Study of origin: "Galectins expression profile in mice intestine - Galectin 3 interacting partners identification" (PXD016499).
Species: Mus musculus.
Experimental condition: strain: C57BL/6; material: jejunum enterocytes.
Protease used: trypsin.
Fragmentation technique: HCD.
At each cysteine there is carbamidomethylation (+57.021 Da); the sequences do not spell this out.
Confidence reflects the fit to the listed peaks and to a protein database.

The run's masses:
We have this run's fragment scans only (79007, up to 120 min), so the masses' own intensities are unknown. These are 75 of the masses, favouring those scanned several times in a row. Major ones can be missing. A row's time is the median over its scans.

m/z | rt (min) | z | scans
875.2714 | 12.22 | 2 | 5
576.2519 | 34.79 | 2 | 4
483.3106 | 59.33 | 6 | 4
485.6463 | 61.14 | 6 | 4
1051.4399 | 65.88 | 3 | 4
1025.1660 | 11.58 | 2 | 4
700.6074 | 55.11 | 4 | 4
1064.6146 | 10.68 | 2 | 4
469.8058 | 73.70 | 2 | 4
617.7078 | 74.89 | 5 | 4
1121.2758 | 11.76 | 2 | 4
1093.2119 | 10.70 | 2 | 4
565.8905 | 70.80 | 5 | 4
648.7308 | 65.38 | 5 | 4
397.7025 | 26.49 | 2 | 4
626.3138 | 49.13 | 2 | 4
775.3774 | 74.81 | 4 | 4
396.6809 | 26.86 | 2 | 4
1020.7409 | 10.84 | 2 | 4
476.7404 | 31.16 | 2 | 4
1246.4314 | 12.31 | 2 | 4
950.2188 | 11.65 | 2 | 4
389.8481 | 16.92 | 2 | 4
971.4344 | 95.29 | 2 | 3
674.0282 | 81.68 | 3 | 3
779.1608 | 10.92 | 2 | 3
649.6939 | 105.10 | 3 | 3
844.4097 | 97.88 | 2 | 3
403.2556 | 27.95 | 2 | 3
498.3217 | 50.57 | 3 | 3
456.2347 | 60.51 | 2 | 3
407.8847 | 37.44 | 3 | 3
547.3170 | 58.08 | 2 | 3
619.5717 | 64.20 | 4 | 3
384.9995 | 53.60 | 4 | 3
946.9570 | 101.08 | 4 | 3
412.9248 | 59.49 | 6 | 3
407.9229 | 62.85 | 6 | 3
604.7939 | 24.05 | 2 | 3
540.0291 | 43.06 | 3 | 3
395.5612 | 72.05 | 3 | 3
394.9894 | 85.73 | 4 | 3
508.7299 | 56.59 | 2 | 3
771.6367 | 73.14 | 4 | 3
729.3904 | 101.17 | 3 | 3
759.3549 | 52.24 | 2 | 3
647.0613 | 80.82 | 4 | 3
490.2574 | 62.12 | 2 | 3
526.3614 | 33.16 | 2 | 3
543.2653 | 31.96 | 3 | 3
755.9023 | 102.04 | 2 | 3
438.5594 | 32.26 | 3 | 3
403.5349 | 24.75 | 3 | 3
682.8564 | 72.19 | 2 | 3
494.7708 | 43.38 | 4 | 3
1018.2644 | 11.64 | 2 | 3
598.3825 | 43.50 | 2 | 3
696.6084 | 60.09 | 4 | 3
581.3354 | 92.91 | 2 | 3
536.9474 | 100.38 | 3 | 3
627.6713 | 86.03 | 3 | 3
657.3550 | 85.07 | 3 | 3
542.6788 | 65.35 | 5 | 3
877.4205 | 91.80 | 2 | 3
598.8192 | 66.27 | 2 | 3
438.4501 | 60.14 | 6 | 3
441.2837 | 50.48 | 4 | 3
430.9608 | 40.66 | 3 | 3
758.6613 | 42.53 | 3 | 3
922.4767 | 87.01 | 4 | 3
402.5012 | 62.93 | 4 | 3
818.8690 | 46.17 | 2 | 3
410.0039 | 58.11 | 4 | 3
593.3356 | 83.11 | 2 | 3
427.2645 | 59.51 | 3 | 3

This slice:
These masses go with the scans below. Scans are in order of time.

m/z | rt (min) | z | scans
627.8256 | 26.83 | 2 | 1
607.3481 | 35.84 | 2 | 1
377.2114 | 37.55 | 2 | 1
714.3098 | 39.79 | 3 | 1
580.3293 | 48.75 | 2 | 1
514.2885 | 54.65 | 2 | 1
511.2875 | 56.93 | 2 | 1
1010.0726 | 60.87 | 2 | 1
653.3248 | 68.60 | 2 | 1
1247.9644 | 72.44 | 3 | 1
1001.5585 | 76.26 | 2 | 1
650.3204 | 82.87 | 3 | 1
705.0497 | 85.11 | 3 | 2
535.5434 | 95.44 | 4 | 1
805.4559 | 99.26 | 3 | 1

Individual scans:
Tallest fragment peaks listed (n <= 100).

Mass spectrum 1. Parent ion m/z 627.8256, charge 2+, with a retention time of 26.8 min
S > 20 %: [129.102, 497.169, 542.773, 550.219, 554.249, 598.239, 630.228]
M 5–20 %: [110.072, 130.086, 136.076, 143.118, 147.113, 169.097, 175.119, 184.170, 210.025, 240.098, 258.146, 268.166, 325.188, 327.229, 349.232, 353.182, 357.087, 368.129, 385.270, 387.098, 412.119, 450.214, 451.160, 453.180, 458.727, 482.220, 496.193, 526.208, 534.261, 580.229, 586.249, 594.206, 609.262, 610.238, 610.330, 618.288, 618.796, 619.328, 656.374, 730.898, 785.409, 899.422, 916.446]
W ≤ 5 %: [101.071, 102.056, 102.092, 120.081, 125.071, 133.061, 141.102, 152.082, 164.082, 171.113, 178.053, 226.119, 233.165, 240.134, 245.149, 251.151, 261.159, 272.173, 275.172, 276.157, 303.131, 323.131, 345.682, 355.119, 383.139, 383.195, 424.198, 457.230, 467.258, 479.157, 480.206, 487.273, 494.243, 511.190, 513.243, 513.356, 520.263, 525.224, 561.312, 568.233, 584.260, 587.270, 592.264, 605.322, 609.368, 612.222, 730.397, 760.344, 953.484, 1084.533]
Assignment: GIPAPEEERTR
Confidence: 0.99
Peak labels: imm E (102.056); a2 (143.118); b2 (171.113); y1 (175.119); b3 (268.166); y5²⁺ (345.682); y7-NH3²⁺ (450.214); y7²⁺ (458.727); y8²⁺ (494.243); y9-NH3²⁺ (534.261); y9²⁺ (542.773); y4 (561.312); y7-NH3 (899.422); y7 (916.446); y9 (1084.533)

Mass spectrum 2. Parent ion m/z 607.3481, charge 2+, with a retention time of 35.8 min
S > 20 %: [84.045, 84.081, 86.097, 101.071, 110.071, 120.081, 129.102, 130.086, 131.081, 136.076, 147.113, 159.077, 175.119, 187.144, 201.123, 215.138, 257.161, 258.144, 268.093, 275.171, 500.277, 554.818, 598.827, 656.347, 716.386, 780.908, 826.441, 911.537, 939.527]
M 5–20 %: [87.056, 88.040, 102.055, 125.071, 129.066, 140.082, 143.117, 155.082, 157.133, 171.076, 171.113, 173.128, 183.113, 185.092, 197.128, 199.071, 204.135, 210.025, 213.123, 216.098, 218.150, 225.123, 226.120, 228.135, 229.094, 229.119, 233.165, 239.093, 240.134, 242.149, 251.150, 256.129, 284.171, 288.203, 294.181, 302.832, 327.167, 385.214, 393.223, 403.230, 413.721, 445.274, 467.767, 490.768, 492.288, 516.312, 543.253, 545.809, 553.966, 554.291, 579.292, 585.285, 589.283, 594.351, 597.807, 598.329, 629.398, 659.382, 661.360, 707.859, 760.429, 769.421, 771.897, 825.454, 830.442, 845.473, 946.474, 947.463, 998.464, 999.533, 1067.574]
Assignment: RAEGEIIGIQK
Confidence: 0.99
Peak labels: imm E-H2O (84.045); imm K-NH3 (84.081); imm L/I (86.097); imm Q (101.071); imm E (102.055); y1-H2O (129.102); y1-NH3 (130.086); y1 (147.113); y2-H2O (257.161); y2-NH3 (258.144); y2 (275.171); b7²⁺ (385.214); b8²⁺ (413.721); y4 (445.274); b5 (543.253); parent-NH3²⁺ (598.827); b7 (769.421); b8 (826.441); b9 (939.527); b10 (1067.574)

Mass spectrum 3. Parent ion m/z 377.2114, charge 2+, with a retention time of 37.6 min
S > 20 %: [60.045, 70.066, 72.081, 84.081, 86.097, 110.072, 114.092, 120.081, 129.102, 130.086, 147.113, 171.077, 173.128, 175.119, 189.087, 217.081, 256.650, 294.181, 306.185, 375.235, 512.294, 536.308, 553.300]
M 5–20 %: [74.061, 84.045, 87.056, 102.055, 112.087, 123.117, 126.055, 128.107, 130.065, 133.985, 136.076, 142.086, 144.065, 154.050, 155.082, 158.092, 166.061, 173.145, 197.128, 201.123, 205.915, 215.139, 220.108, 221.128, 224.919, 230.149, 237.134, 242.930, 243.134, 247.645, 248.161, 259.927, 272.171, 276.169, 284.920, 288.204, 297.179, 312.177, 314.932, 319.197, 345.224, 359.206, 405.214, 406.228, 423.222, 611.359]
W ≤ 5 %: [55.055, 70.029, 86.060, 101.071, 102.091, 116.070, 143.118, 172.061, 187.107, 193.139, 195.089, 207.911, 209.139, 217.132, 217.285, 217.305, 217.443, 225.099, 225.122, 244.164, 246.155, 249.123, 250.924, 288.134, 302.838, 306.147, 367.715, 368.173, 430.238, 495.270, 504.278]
Assignment: SLFSATK
Confidence: 0.98
Peak labels: a1 (60.045); imm T (74.061); imm K-NH3 (84.081); imm L/I (86.097); imm F (120.081); y1-H2O (129.102); y1-NH3 (130.086); y1 (147.113); a2 (173.128); b2 (201.123); y2-H2O (230.149); y2 (248.161); y3 (319.197); y4 (406.228); y5 (553.300)

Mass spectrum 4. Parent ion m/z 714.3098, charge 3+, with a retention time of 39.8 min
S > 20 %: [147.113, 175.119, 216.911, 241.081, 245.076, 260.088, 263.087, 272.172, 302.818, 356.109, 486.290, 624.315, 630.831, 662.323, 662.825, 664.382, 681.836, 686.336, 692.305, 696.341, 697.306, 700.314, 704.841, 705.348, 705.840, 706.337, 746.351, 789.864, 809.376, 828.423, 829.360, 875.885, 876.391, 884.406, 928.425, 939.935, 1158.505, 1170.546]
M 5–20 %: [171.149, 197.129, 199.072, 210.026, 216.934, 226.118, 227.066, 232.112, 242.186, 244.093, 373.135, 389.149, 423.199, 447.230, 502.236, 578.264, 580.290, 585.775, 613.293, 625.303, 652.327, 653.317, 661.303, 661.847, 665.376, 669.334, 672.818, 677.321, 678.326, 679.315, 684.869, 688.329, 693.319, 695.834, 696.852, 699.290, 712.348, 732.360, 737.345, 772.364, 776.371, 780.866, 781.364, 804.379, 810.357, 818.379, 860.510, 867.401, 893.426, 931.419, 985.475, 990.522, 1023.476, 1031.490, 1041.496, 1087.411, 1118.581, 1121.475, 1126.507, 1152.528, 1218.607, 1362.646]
Assignment: LKDLGHPVEEEDESGDQED
Confidence: 0.99
Peak labels: b2 (242.186); y2-H2O (245.076); int SGD (260.088); y2 (263.087); y3-H2O (373.135); int DLGH (423.199); b11²⁺ (624.315); b6 (664.382); b12-H2O²⁺ (672.818); b12²⁺ (681.836); b13-H2O²⁺ (737.345); b13²⁺ (746.351); b14-H2O²⁺ (780.866); b14-NH3²⁺ (781.364); b14²⁺ (789.864); b15-H2O²⁺ (809.376); b15²⁺ (818.379); b8 (860.510); b16²⁺ (875.885); b16²⁺+i (876.391); b17-NH3²⁺ (931.419); b17²⁺ (939.935); b10 (1118.581); b12 (1362.646)

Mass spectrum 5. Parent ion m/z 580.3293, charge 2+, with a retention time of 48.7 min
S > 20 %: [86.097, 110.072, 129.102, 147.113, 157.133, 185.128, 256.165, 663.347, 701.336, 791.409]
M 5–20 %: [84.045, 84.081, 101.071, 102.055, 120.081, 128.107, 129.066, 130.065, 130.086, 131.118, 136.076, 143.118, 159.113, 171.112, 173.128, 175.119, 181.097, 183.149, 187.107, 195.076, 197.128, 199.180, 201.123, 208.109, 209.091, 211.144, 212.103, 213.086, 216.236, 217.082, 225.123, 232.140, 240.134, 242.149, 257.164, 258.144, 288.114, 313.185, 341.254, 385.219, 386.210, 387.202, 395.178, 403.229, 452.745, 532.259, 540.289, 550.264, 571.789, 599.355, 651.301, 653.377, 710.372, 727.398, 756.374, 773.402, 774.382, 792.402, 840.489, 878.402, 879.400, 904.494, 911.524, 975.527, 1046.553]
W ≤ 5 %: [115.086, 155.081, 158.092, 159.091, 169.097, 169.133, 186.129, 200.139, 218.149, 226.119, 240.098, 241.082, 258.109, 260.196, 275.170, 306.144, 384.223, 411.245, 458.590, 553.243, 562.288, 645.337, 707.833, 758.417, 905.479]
Assignment: LAALQLM[Oxidation]QQK
Confidence: 0.99
Peak labels: imm Q-NH3 (84.045); imm K-NH3 (84.081); imm L/I (86.097); imm Q (101.071); y1-H2O (129.102); y1-NH3 (130.086); y1 (147.113); a2 (157.133); b2 (185.128); b2+i (186.129); int LQ (242.149); b3 (256.165); y2-NH3 (258.144); y2 (275.170); int ALQ (313.185); int AALQ (384.223); y3-H2O (385.219); y3 (403.229); y7²⁺ (452.745); y4 (550.264); y5 (663.347); y6-NH3 (774.382); y6 (791.409); y7-CH4SO (840.489); y7 (904.494); y8-CH4SO (911.524); y8 (975.527); y9 (1046.553)

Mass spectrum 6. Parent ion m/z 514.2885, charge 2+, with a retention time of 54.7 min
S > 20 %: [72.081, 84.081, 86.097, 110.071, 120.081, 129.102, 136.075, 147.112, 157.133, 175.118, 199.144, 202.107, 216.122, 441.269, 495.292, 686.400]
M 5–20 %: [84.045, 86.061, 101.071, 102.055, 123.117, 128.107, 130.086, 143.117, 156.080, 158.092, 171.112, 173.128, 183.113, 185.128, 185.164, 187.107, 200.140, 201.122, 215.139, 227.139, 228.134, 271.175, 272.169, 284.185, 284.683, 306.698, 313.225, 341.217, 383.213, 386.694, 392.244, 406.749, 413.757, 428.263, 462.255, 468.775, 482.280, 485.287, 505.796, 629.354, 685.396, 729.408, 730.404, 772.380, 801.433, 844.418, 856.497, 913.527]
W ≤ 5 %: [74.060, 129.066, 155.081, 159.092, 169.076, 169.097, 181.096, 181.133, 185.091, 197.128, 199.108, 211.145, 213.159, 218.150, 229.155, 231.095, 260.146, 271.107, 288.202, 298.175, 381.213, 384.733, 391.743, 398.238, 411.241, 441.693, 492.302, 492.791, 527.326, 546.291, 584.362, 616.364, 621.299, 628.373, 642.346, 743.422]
Assignment: [Acetyl]-ALATFVAHR
Confidence: 0.60
Peak labels: imm V (72.081); imm T (74.060); a1 (86.061); imm L/I (86.097); imm H (110.071); imm F (120.081); y1-NH3 (158.092); y1 (175.118); a2 (199.144); b2 (227.139); b3 (298.175); b4-H2O (381.213); y3 (383.213); y4 (482.280); b5 (546.291); y5 (629.354); y6 (730.404); y7 (801.433)

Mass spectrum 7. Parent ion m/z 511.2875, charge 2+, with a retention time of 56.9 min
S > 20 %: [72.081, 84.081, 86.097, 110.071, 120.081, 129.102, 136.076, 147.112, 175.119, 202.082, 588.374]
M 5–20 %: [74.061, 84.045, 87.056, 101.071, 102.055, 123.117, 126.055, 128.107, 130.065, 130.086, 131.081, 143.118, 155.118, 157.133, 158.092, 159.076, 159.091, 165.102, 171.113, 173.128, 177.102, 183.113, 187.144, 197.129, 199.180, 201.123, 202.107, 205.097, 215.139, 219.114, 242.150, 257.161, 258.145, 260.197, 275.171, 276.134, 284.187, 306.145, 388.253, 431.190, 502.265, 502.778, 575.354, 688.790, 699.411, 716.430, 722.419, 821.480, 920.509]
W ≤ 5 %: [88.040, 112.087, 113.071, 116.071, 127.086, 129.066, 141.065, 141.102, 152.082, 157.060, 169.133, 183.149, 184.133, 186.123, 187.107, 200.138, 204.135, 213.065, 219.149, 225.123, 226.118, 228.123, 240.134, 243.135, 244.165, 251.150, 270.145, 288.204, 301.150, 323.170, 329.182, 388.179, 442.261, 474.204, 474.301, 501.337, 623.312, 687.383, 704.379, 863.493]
Assignment: TGFQSLIQK
Confidence: 0.99
Peak labels: a1 (74.061); imm Q-NH3 (84.045); imm K-NH3 (84.081); imm L/I (86.097); imm Q (101.071); imm F (120.081); y1-H2O (129.102); y1-NH3 (130.086); a2 (131.081); b2-H2O (141.065); y1 (147.112); b2 (159.076); y2-H2O (257.161); y2-NH3 (258.145); y2 (275.171); b3 (306.145); int QSL (329.182); y3 (388.253); y4 (501.337); parent-NH3²⁺ (502.778); y5 (588.374); y6-NH3 (699.411); y6 (716.430); y7 (863.493); y8 (920.509)

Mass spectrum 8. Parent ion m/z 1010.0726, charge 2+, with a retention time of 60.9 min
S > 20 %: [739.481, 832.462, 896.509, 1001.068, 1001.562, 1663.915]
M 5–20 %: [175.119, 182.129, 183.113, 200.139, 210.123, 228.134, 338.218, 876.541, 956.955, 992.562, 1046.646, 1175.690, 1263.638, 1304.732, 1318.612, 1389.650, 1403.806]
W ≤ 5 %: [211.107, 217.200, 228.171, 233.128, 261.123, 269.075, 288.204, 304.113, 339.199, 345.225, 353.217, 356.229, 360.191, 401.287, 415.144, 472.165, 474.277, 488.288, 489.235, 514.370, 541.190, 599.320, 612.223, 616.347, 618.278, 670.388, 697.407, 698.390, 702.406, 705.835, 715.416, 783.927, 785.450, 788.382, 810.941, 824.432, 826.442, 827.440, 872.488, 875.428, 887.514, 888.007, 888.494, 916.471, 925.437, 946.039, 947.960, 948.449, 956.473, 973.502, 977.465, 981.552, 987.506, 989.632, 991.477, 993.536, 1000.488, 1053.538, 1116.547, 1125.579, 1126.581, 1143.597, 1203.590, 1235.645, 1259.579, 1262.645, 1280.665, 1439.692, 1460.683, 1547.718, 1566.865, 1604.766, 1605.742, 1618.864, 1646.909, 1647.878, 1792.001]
Assignment: QVKPYVEEGLHPQIIIR
Confidence: 0.99
Peak labels: y1 (175.119); a2 (200.139); b2-H2O (210.123); b2-NH3 (211.107); b2 (228.134); int VK (228.171); int PY-CO (233.128); int PY (261.123); y2 (288.204); b3-H2O (338.218); b3-NH3 (339.199); b3 (356.229); int PYV (360.191); y3 (401.287); int VKPY (488.288); int PYVE (489.235); y4 (514.370); b5-NH3 (599.320); b5 (616.347); int PYVEE (618.278); b6-H2O (697.407); b6-NH3 (698.390); y12²⁺ (702.406); b6 (715.416); y6 (739.481); b7-H2O (826.442); y14²⁺ (832.462); y7 (876.541); y15²⁺ (896.509); y16²⁺ (946.039); b8-NH3 (956.473); b8 (973.502); y8 (989.632); parent-H2O²⁺ (1001.068); parent-NH3²⁺ (1001.562); y9 (1046.646); b10-NH3 (1126.581); b10 (1143.597); y10 (1175.690); b11-H2O (1262.645); b11-NH3 (1263.638); b11 (1280.665); y11 (1304.732); y12 (1403.806); y13 (1566.865); b14 (1618.864); y14 (1663.915); y15 (1792.001)

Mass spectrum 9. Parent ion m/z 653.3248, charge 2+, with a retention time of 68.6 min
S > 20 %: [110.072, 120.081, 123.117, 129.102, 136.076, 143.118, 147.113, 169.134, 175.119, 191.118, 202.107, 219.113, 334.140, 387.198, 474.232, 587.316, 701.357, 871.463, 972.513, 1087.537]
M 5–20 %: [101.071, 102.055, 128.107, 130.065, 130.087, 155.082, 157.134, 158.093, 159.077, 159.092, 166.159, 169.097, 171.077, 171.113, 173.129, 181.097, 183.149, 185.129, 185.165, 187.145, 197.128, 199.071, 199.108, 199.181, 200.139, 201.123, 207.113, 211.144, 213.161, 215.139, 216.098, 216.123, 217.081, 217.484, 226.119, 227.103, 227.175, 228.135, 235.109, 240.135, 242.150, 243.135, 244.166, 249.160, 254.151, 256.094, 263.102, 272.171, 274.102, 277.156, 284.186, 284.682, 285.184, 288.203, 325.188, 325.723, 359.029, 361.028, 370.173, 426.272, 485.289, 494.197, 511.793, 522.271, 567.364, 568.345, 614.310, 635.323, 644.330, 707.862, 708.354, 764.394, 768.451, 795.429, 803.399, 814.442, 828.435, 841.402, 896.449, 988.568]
Assignment: AFDTGLNLSPDR
Confidence: 0.99
Peak labels: imm F (120.081); y1-NH3 (158.093); y1 (175.119); a2 (191.118); b2 (219.113); int DTG-H2O (256.094); int DTG (274.102); b3 (334.140); y3-NH3 (370.173); y3 (387.198); y4 (474.232); y5 (587.316); y6 (701.357); y7 (814.442); y8 (871.463); y9 (972.513); y10 (1087.537)

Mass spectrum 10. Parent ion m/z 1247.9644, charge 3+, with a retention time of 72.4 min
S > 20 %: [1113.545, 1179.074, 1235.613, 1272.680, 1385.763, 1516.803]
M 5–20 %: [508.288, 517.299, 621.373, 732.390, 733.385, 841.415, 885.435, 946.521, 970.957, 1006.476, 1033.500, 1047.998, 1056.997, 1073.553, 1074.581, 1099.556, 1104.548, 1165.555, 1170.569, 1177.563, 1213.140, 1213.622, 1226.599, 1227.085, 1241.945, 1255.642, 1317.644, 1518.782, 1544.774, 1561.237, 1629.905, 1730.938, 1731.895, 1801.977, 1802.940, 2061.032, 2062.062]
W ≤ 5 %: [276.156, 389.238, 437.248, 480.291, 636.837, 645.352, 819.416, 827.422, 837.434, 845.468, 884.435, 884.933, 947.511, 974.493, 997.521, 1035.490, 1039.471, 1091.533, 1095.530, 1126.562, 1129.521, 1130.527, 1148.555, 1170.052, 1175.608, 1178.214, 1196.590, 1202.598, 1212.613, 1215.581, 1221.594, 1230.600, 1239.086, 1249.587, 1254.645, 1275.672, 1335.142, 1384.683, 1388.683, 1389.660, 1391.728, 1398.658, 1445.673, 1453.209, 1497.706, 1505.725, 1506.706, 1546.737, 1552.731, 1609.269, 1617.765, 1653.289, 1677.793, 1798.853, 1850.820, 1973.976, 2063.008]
Assignment: VISHAISEHVEDAGVHSGDATLMLPTQTISQGAIEK
Confidence: 0.99
Peak labels: y2 (276.156); y3 (389.238); b4 (437.248); a5 (480.291); b5 (508.288); y5 (517.299); b6 (621.373); y12²⁺ (636.837); y6 (645.352); y7 (732.390); b8 (837.434); b16²⁺ (841.415); y8 (845.468); b17²⁺ (884.933); b17²⁺+i (885.435); y9 (946.521); b19²⁺ (970.957); b9 (974.493); b20²⁺ (1006.476); b21-H2O²⁺ (1047.998); b21²⁺ (1056.997); b10 (1073.553); y10 (1074.581); y21²⁺ (1099.556); b22-H2O²⁺ (1104.548); b22²⁺ (1113.545); b23-H2O²⁺ (1170.052); y11 (1175.608); b23²⁺ (1179.074); b11 (1202.598); y24²⁺ (1213.140); b24-H2O²⁺ (1226.599); b24²⁺ (1235.613); parent-H2O³⁺ (1241.945); y12-H2O (1254.645); y12-NH3 (1255.642); y12 (1272.680); b12 (1317.644); y26²⁺ (1335.142); y27²⁺ (1384.683); y13 (1385.763); b13 (1388.683); b27-H2O²⁺ (1389.660); b27²⁺ (1398.658); b14 (1445.673); y28²⁺ (1453.209); b29²⁺ (1505.725); y14 (1516.803); b15 (1544.774); y30-NH3²⁺ (1552.731); y30²⁺ (1561.237); y31-NH3²⁺ (1609.269); y15 (1629.905); y32²⁺ (1653.289); y16 (1730.938); y17 (1801.977); y20 (2061.032)

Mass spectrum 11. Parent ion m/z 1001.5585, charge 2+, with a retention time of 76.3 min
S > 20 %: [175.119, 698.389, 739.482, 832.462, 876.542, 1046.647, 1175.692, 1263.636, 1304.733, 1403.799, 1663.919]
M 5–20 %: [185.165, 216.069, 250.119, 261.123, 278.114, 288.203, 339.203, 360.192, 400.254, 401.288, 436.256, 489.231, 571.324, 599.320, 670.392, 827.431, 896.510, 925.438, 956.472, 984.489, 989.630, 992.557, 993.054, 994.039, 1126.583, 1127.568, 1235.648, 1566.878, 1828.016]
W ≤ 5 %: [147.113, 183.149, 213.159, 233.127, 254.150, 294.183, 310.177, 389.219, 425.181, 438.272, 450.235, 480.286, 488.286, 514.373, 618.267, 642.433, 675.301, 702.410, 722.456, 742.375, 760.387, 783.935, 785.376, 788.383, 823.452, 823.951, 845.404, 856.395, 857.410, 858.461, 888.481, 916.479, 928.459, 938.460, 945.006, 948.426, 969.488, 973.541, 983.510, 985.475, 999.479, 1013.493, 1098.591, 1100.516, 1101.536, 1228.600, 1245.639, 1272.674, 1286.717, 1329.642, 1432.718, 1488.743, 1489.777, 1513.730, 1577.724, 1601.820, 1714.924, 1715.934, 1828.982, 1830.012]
Compared with scan 8, the neutral mass is about 17.03 Da lighter. Recurring here: that scan's y10, y11, y12, y12²⁺, y13, y14, y14²⁺ and y15²⁺. Moved by the same mass: scan 8's b3 to 339.203, b5 to 599.320, b6 to 698.389, b8 to 956.472, b10 to 1126.583.
Assignment: [Gln->pyro-Glu]-QVKPYVEEGLHPQIIIR
Confidence: 0.99
Peak labels: y1 (175.119); int PY-CO (233.127); int PY (261.123); y2 (288.203); b3 (339.203); int PYV (360.192); int KPY (389.219); y3 (401.288); b4 (436.256); int VKPY (488.286); int PYVE (489.231); y4 (514.373); a5 (571.324); b5 (599.320); y5 (642.433); a6 (670.392); int PYVEEG (675.301); b6 (698.389); y12²⁺ (702.410); y6-NH3 (722.456); y6 (739.482); y13²⁺ (783.935); y14-H2O²⁺ (823.452); y14-NH3²⁺ (823.951); b7 (827.431); y14²⁺ (832.462); y7 (876.542); y15²⁺ (896.510); b8-H2O (938.460); b8 (956.472); y8 (989.630); parent-H2O²⁺ (992.557); parent-NH3²⁺ (993.054); b9 (1013.493); y9 (1046.647); a10 (1098.591); b10 (1126.583); y10 (1175.692); a11 (1235.648); b11-H2O (1245.639); b11 (1263.636); y11-H2O (1286.717); y11 (1304.733); y12 (1403.799); b13 (1488.743); y13 (1566.878); b14 (1601.820); y14 (1663.919); b15 (1714.924); b15+i (1715.934); b16 (1828.016)
Probable second peptide in the scan: NYFTM[Oxidation]TQTEQFDAVYK, 2+, precursor 1001.45. Ions: y1 (147.113); b2 (278.114); y2 (310.177); b3 (425.181); y6 (742.375); y8 (999.479); y13 (1577.724)

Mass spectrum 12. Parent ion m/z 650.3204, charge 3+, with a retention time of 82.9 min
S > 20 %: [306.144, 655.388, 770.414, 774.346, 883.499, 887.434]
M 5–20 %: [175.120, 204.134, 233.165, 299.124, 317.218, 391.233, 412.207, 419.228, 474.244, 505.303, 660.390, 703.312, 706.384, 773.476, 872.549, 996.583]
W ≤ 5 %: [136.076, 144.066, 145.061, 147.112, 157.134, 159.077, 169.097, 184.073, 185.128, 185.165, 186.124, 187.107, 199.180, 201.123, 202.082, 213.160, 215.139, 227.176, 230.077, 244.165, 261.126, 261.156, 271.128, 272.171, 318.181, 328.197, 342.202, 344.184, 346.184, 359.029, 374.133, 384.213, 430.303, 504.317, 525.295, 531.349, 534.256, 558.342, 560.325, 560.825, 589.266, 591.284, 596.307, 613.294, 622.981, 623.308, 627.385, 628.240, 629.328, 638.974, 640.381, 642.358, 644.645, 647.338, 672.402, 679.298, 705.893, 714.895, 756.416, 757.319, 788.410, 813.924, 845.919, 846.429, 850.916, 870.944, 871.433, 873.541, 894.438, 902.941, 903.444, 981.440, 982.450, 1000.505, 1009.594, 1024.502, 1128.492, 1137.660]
Assignment: GSNDM[Oxidation]QYQHVIETLIGK
Confidence: 0.99
Peak labels: imm Y (136.076); b2 (145.061); y1 (147.112); y2-H2O (186.124); y2-NH3 (187.107); y2 (204.134); y3 (317.218); b4 (374.133); y4 (430.303); y9²⁺ (505.303); y5 (531.349); y10-H2O²⁺ (560.325); y10-NH3²⁺ (560.825); y11-NH3²⁺ (642.358); parent-NH3³⁺ (644.645); y6 (660.390); y12-H2O²⁺ (705.893); y12-NH3²⁺ (706.384); y12²⁺ (714.895); y13-CH4SO²⁺ (756.416); y7 (773.476); y13²⁺ (788.410); y14-CH4SO²⁺ (813.924); y14²⁺ (845.919); y15-CH4SO²⁺ (870.944); y8 (872.549); y15-NH3²⁺ (894.438); y15²⁺ (902.941); y15²⁺+i (903.444); y9 (1009.594); y10 (1137.660)

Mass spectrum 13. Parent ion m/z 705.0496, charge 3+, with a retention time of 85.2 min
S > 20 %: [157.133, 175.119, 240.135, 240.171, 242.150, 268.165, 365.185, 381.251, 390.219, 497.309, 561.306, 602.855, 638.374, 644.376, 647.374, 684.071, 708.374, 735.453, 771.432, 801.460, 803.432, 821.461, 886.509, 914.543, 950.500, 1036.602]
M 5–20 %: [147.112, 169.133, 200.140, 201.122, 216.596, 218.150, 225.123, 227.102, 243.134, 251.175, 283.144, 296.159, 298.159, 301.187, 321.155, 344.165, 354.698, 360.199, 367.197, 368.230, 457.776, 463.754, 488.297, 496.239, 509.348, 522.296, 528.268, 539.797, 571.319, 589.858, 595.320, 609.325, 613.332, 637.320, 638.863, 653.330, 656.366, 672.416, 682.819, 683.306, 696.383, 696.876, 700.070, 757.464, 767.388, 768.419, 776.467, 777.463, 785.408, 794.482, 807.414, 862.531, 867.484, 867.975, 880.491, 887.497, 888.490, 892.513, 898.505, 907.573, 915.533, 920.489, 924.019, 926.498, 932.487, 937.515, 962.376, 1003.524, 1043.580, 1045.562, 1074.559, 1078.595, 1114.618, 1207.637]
Assignment: RFPHGIAFLADYAHSLGLK
Confidence: 0.90
Peak labels: y1 (147.112); b3²⁺ (201.122); b5²⁺ (298.159); b6²⁺ (354.698); b7²⁺ (390.219); b8²⁺ (463.754); b5 (595.320); b11²⁺ (613.332); y8 (888.490); a8 (898.505); b8 (926.498); y9 (1003.524); y10 (1074.559); b11-H2O (1207.637)

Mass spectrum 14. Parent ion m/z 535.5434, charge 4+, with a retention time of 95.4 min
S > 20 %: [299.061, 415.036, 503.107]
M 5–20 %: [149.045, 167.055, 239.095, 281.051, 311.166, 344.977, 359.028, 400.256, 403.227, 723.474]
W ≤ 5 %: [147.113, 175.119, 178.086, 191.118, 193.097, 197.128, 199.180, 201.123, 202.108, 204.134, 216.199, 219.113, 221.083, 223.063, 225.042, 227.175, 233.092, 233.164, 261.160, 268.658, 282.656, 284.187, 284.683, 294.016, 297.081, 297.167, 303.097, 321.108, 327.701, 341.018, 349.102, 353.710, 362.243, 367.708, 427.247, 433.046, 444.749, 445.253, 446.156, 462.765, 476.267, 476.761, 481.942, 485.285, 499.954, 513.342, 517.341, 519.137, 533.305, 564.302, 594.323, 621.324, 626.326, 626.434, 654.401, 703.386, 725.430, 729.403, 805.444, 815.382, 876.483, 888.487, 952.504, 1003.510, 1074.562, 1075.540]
Compared with scan 13, the neutral mass is about 26.02 Da heavier. Shared peaks include that scan's y1, y8, y9 and y10. Moved by the same mass, divided by the ion's charge: that scan's b5 to 621.324, b5²⁺ to 311.166, b6²⁺ to 367.708, b7²⁺ to 403.227, b8 to 952.504.
Assignment: [Delta:H(2)C(2)]-RFPHGIAFLADYAHSLGLK
Confidence: 0.80
Peak labels: y1 (147.113); b4²⁺ (282.656); b5²⁺ (311.166); y6²⁺ (327.701); b6²⁺ (367.708); b7²⁺ (403.227); b3 (427.247); y8²⁺ (444.749); y8²⁺+i (445.253); b8²⁺ (476.761); y5 (517.341); b9²⁺ (533.305); b4 (564.302); y11²⁺ (594.323); b5 (621.324); b11²⁺ (626.326); y6 (654.401); y13²⁺ (703.386); y7 (725.430); b7 (805.444); y8 (888.487); b8 (952.504); y9 (1003.510); y10 (1074.562)

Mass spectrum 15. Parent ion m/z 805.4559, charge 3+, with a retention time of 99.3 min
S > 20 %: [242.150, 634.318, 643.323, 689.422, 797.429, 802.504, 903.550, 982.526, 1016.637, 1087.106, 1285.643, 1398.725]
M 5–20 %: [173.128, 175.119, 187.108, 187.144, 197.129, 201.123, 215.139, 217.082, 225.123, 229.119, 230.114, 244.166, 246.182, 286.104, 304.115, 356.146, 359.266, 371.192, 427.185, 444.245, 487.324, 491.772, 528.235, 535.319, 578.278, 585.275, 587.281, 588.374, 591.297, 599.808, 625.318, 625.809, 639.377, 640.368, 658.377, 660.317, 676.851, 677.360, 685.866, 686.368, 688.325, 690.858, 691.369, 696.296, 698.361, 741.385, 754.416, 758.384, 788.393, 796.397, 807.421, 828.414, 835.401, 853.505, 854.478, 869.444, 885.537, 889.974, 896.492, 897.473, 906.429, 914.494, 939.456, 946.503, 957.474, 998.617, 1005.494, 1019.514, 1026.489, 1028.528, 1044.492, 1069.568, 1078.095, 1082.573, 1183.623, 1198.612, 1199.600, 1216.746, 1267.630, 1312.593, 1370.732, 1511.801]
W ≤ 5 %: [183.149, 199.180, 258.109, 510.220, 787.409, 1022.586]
Assignment: LQELNRVESESLLTLTTQLVK
Confidence: 0.99
Peak labels: int SL-CO (173.128); int LT-CO (187.144); int LT-H2O (197.129); int SL (201.123); int LT (215.139); int ES (217.082); b2-NH3 (225.123); int VE (229.119); int TQ (230.114); b2 (242.150); y4²⁺ (244.166); y2 (246.182); int QE (258.109); int SES-H2O (286.104); int SES (304.115); y3 (359.266); b3 (371.192); int LTTQ (444.245); y4 (487.324); b8²⁺ (491.772); y5 (588.374); b10-NH3²⁺ (591.297); b10²⁺ (599.808); b11-H2O²⁺ (634.318); b11²⁺ (643.323); y6 (689.422); b12-H2O²⁺ (690.858); b6 (754.416); y7 (802.504); b15-H2O²⁺ (854.478); y8-H2O (885.537); y8 (903.550); b8 (982.526); y9-H2O (998.617); y9 (1016.637); y18²⁺ (1022.586); b9 (1069.568); y19-H2O²⁺ (1078.095); y19²⁺ (1087.106); b10 (1198.612); y11 (1216.746); b11-H2O (1267.630); b11 (1285.643); a12 (1370.732); b12 (1398.725); b13 (1511.801)

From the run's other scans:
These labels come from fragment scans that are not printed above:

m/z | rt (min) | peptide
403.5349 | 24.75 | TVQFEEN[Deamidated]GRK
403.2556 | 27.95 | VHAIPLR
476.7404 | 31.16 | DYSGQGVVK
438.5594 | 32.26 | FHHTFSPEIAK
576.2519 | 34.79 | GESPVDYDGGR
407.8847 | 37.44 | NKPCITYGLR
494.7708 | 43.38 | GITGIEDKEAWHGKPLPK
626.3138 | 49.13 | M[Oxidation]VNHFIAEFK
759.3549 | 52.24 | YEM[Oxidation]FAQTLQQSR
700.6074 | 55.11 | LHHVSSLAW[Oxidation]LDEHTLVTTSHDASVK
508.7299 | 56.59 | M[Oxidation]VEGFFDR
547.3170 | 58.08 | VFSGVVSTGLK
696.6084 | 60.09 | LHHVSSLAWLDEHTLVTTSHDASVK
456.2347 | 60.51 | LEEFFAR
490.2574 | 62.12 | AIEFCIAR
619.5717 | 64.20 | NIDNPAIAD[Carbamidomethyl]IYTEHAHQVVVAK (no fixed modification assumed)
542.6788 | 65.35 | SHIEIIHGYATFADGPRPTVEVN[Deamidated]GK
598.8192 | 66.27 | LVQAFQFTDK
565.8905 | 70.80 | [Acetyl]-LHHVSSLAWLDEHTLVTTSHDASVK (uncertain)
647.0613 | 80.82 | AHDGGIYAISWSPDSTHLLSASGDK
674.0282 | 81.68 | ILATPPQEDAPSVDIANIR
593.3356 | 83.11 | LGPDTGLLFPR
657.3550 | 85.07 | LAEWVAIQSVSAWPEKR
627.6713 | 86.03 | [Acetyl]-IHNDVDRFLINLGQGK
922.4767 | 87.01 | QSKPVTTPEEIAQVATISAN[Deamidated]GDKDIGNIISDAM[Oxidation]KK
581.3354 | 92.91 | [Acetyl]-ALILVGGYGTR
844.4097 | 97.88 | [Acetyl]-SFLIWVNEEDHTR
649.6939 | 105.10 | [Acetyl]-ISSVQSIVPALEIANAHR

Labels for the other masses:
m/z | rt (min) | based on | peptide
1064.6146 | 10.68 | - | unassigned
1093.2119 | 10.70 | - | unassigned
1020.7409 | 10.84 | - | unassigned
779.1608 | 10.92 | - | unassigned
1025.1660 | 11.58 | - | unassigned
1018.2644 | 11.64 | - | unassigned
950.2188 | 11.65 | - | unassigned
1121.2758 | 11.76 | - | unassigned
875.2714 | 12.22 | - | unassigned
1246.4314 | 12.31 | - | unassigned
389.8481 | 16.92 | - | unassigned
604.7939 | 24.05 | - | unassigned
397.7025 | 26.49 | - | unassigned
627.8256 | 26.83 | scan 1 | GIPAPEEERTR
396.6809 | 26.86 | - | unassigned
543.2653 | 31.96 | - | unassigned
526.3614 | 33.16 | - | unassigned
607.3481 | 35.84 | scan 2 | RAEGEIIGIQK
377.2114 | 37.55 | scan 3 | SLFSATK
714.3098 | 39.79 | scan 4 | LKDLGHPVEEEDESGDQED
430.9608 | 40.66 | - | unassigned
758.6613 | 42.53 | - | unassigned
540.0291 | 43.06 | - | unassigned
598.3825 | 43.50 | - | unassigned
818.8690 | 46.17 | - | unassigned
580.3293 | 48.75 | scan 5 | LAALQLM[Oxidation]QQK
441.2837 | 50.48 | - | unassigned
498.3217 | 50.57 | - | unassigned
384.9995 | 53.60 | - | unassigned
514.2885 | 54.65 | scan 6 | [Acetyl]-ALATFVAHR (uncertain)
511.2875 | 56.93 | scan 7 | TGFQSLIQK
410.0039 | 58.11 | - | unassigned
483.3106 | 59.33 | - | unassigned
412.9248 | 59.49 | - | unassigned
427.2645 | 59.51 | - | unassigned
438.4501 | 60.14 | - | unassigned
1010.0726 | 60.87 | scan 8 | QVKPYVEEGLHPQIIIR
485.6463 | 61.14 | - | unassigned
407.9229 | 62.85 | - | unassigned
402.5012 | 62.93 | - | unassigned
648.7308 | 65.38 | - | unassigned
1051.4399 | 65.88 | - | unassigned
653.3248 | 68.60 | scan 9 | AFDTGLNLSPDR
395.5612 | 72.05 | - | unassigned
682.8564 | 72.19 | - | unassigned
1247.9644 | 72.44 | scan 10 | VISHAISEHVEDAGVHSGDATLMLPTQTISQGAIEK
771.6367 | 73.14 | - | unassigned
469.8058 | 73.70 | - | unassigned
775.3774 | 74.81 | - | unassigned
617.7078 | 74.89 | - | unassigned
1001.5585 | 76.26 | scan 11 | [Gln->pyro-Glu]-QVKPYVEEGLHPQIIIR
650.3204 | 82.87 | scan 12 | GSNDM[Oxidation]QYQHVIETLIGK
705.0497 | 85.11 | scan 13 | RFPHGIAFLADYAHSLGLK
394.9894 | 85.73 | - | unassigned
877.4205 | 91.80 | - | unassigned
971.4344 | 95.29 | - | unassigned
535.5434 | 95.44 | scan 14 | [Delta:H(2)C(2)]-RFPHGIAFLADYAHSLGLK (uncertain)
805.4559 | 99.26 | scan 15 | LQELNRVESESLLTLTTQLVK
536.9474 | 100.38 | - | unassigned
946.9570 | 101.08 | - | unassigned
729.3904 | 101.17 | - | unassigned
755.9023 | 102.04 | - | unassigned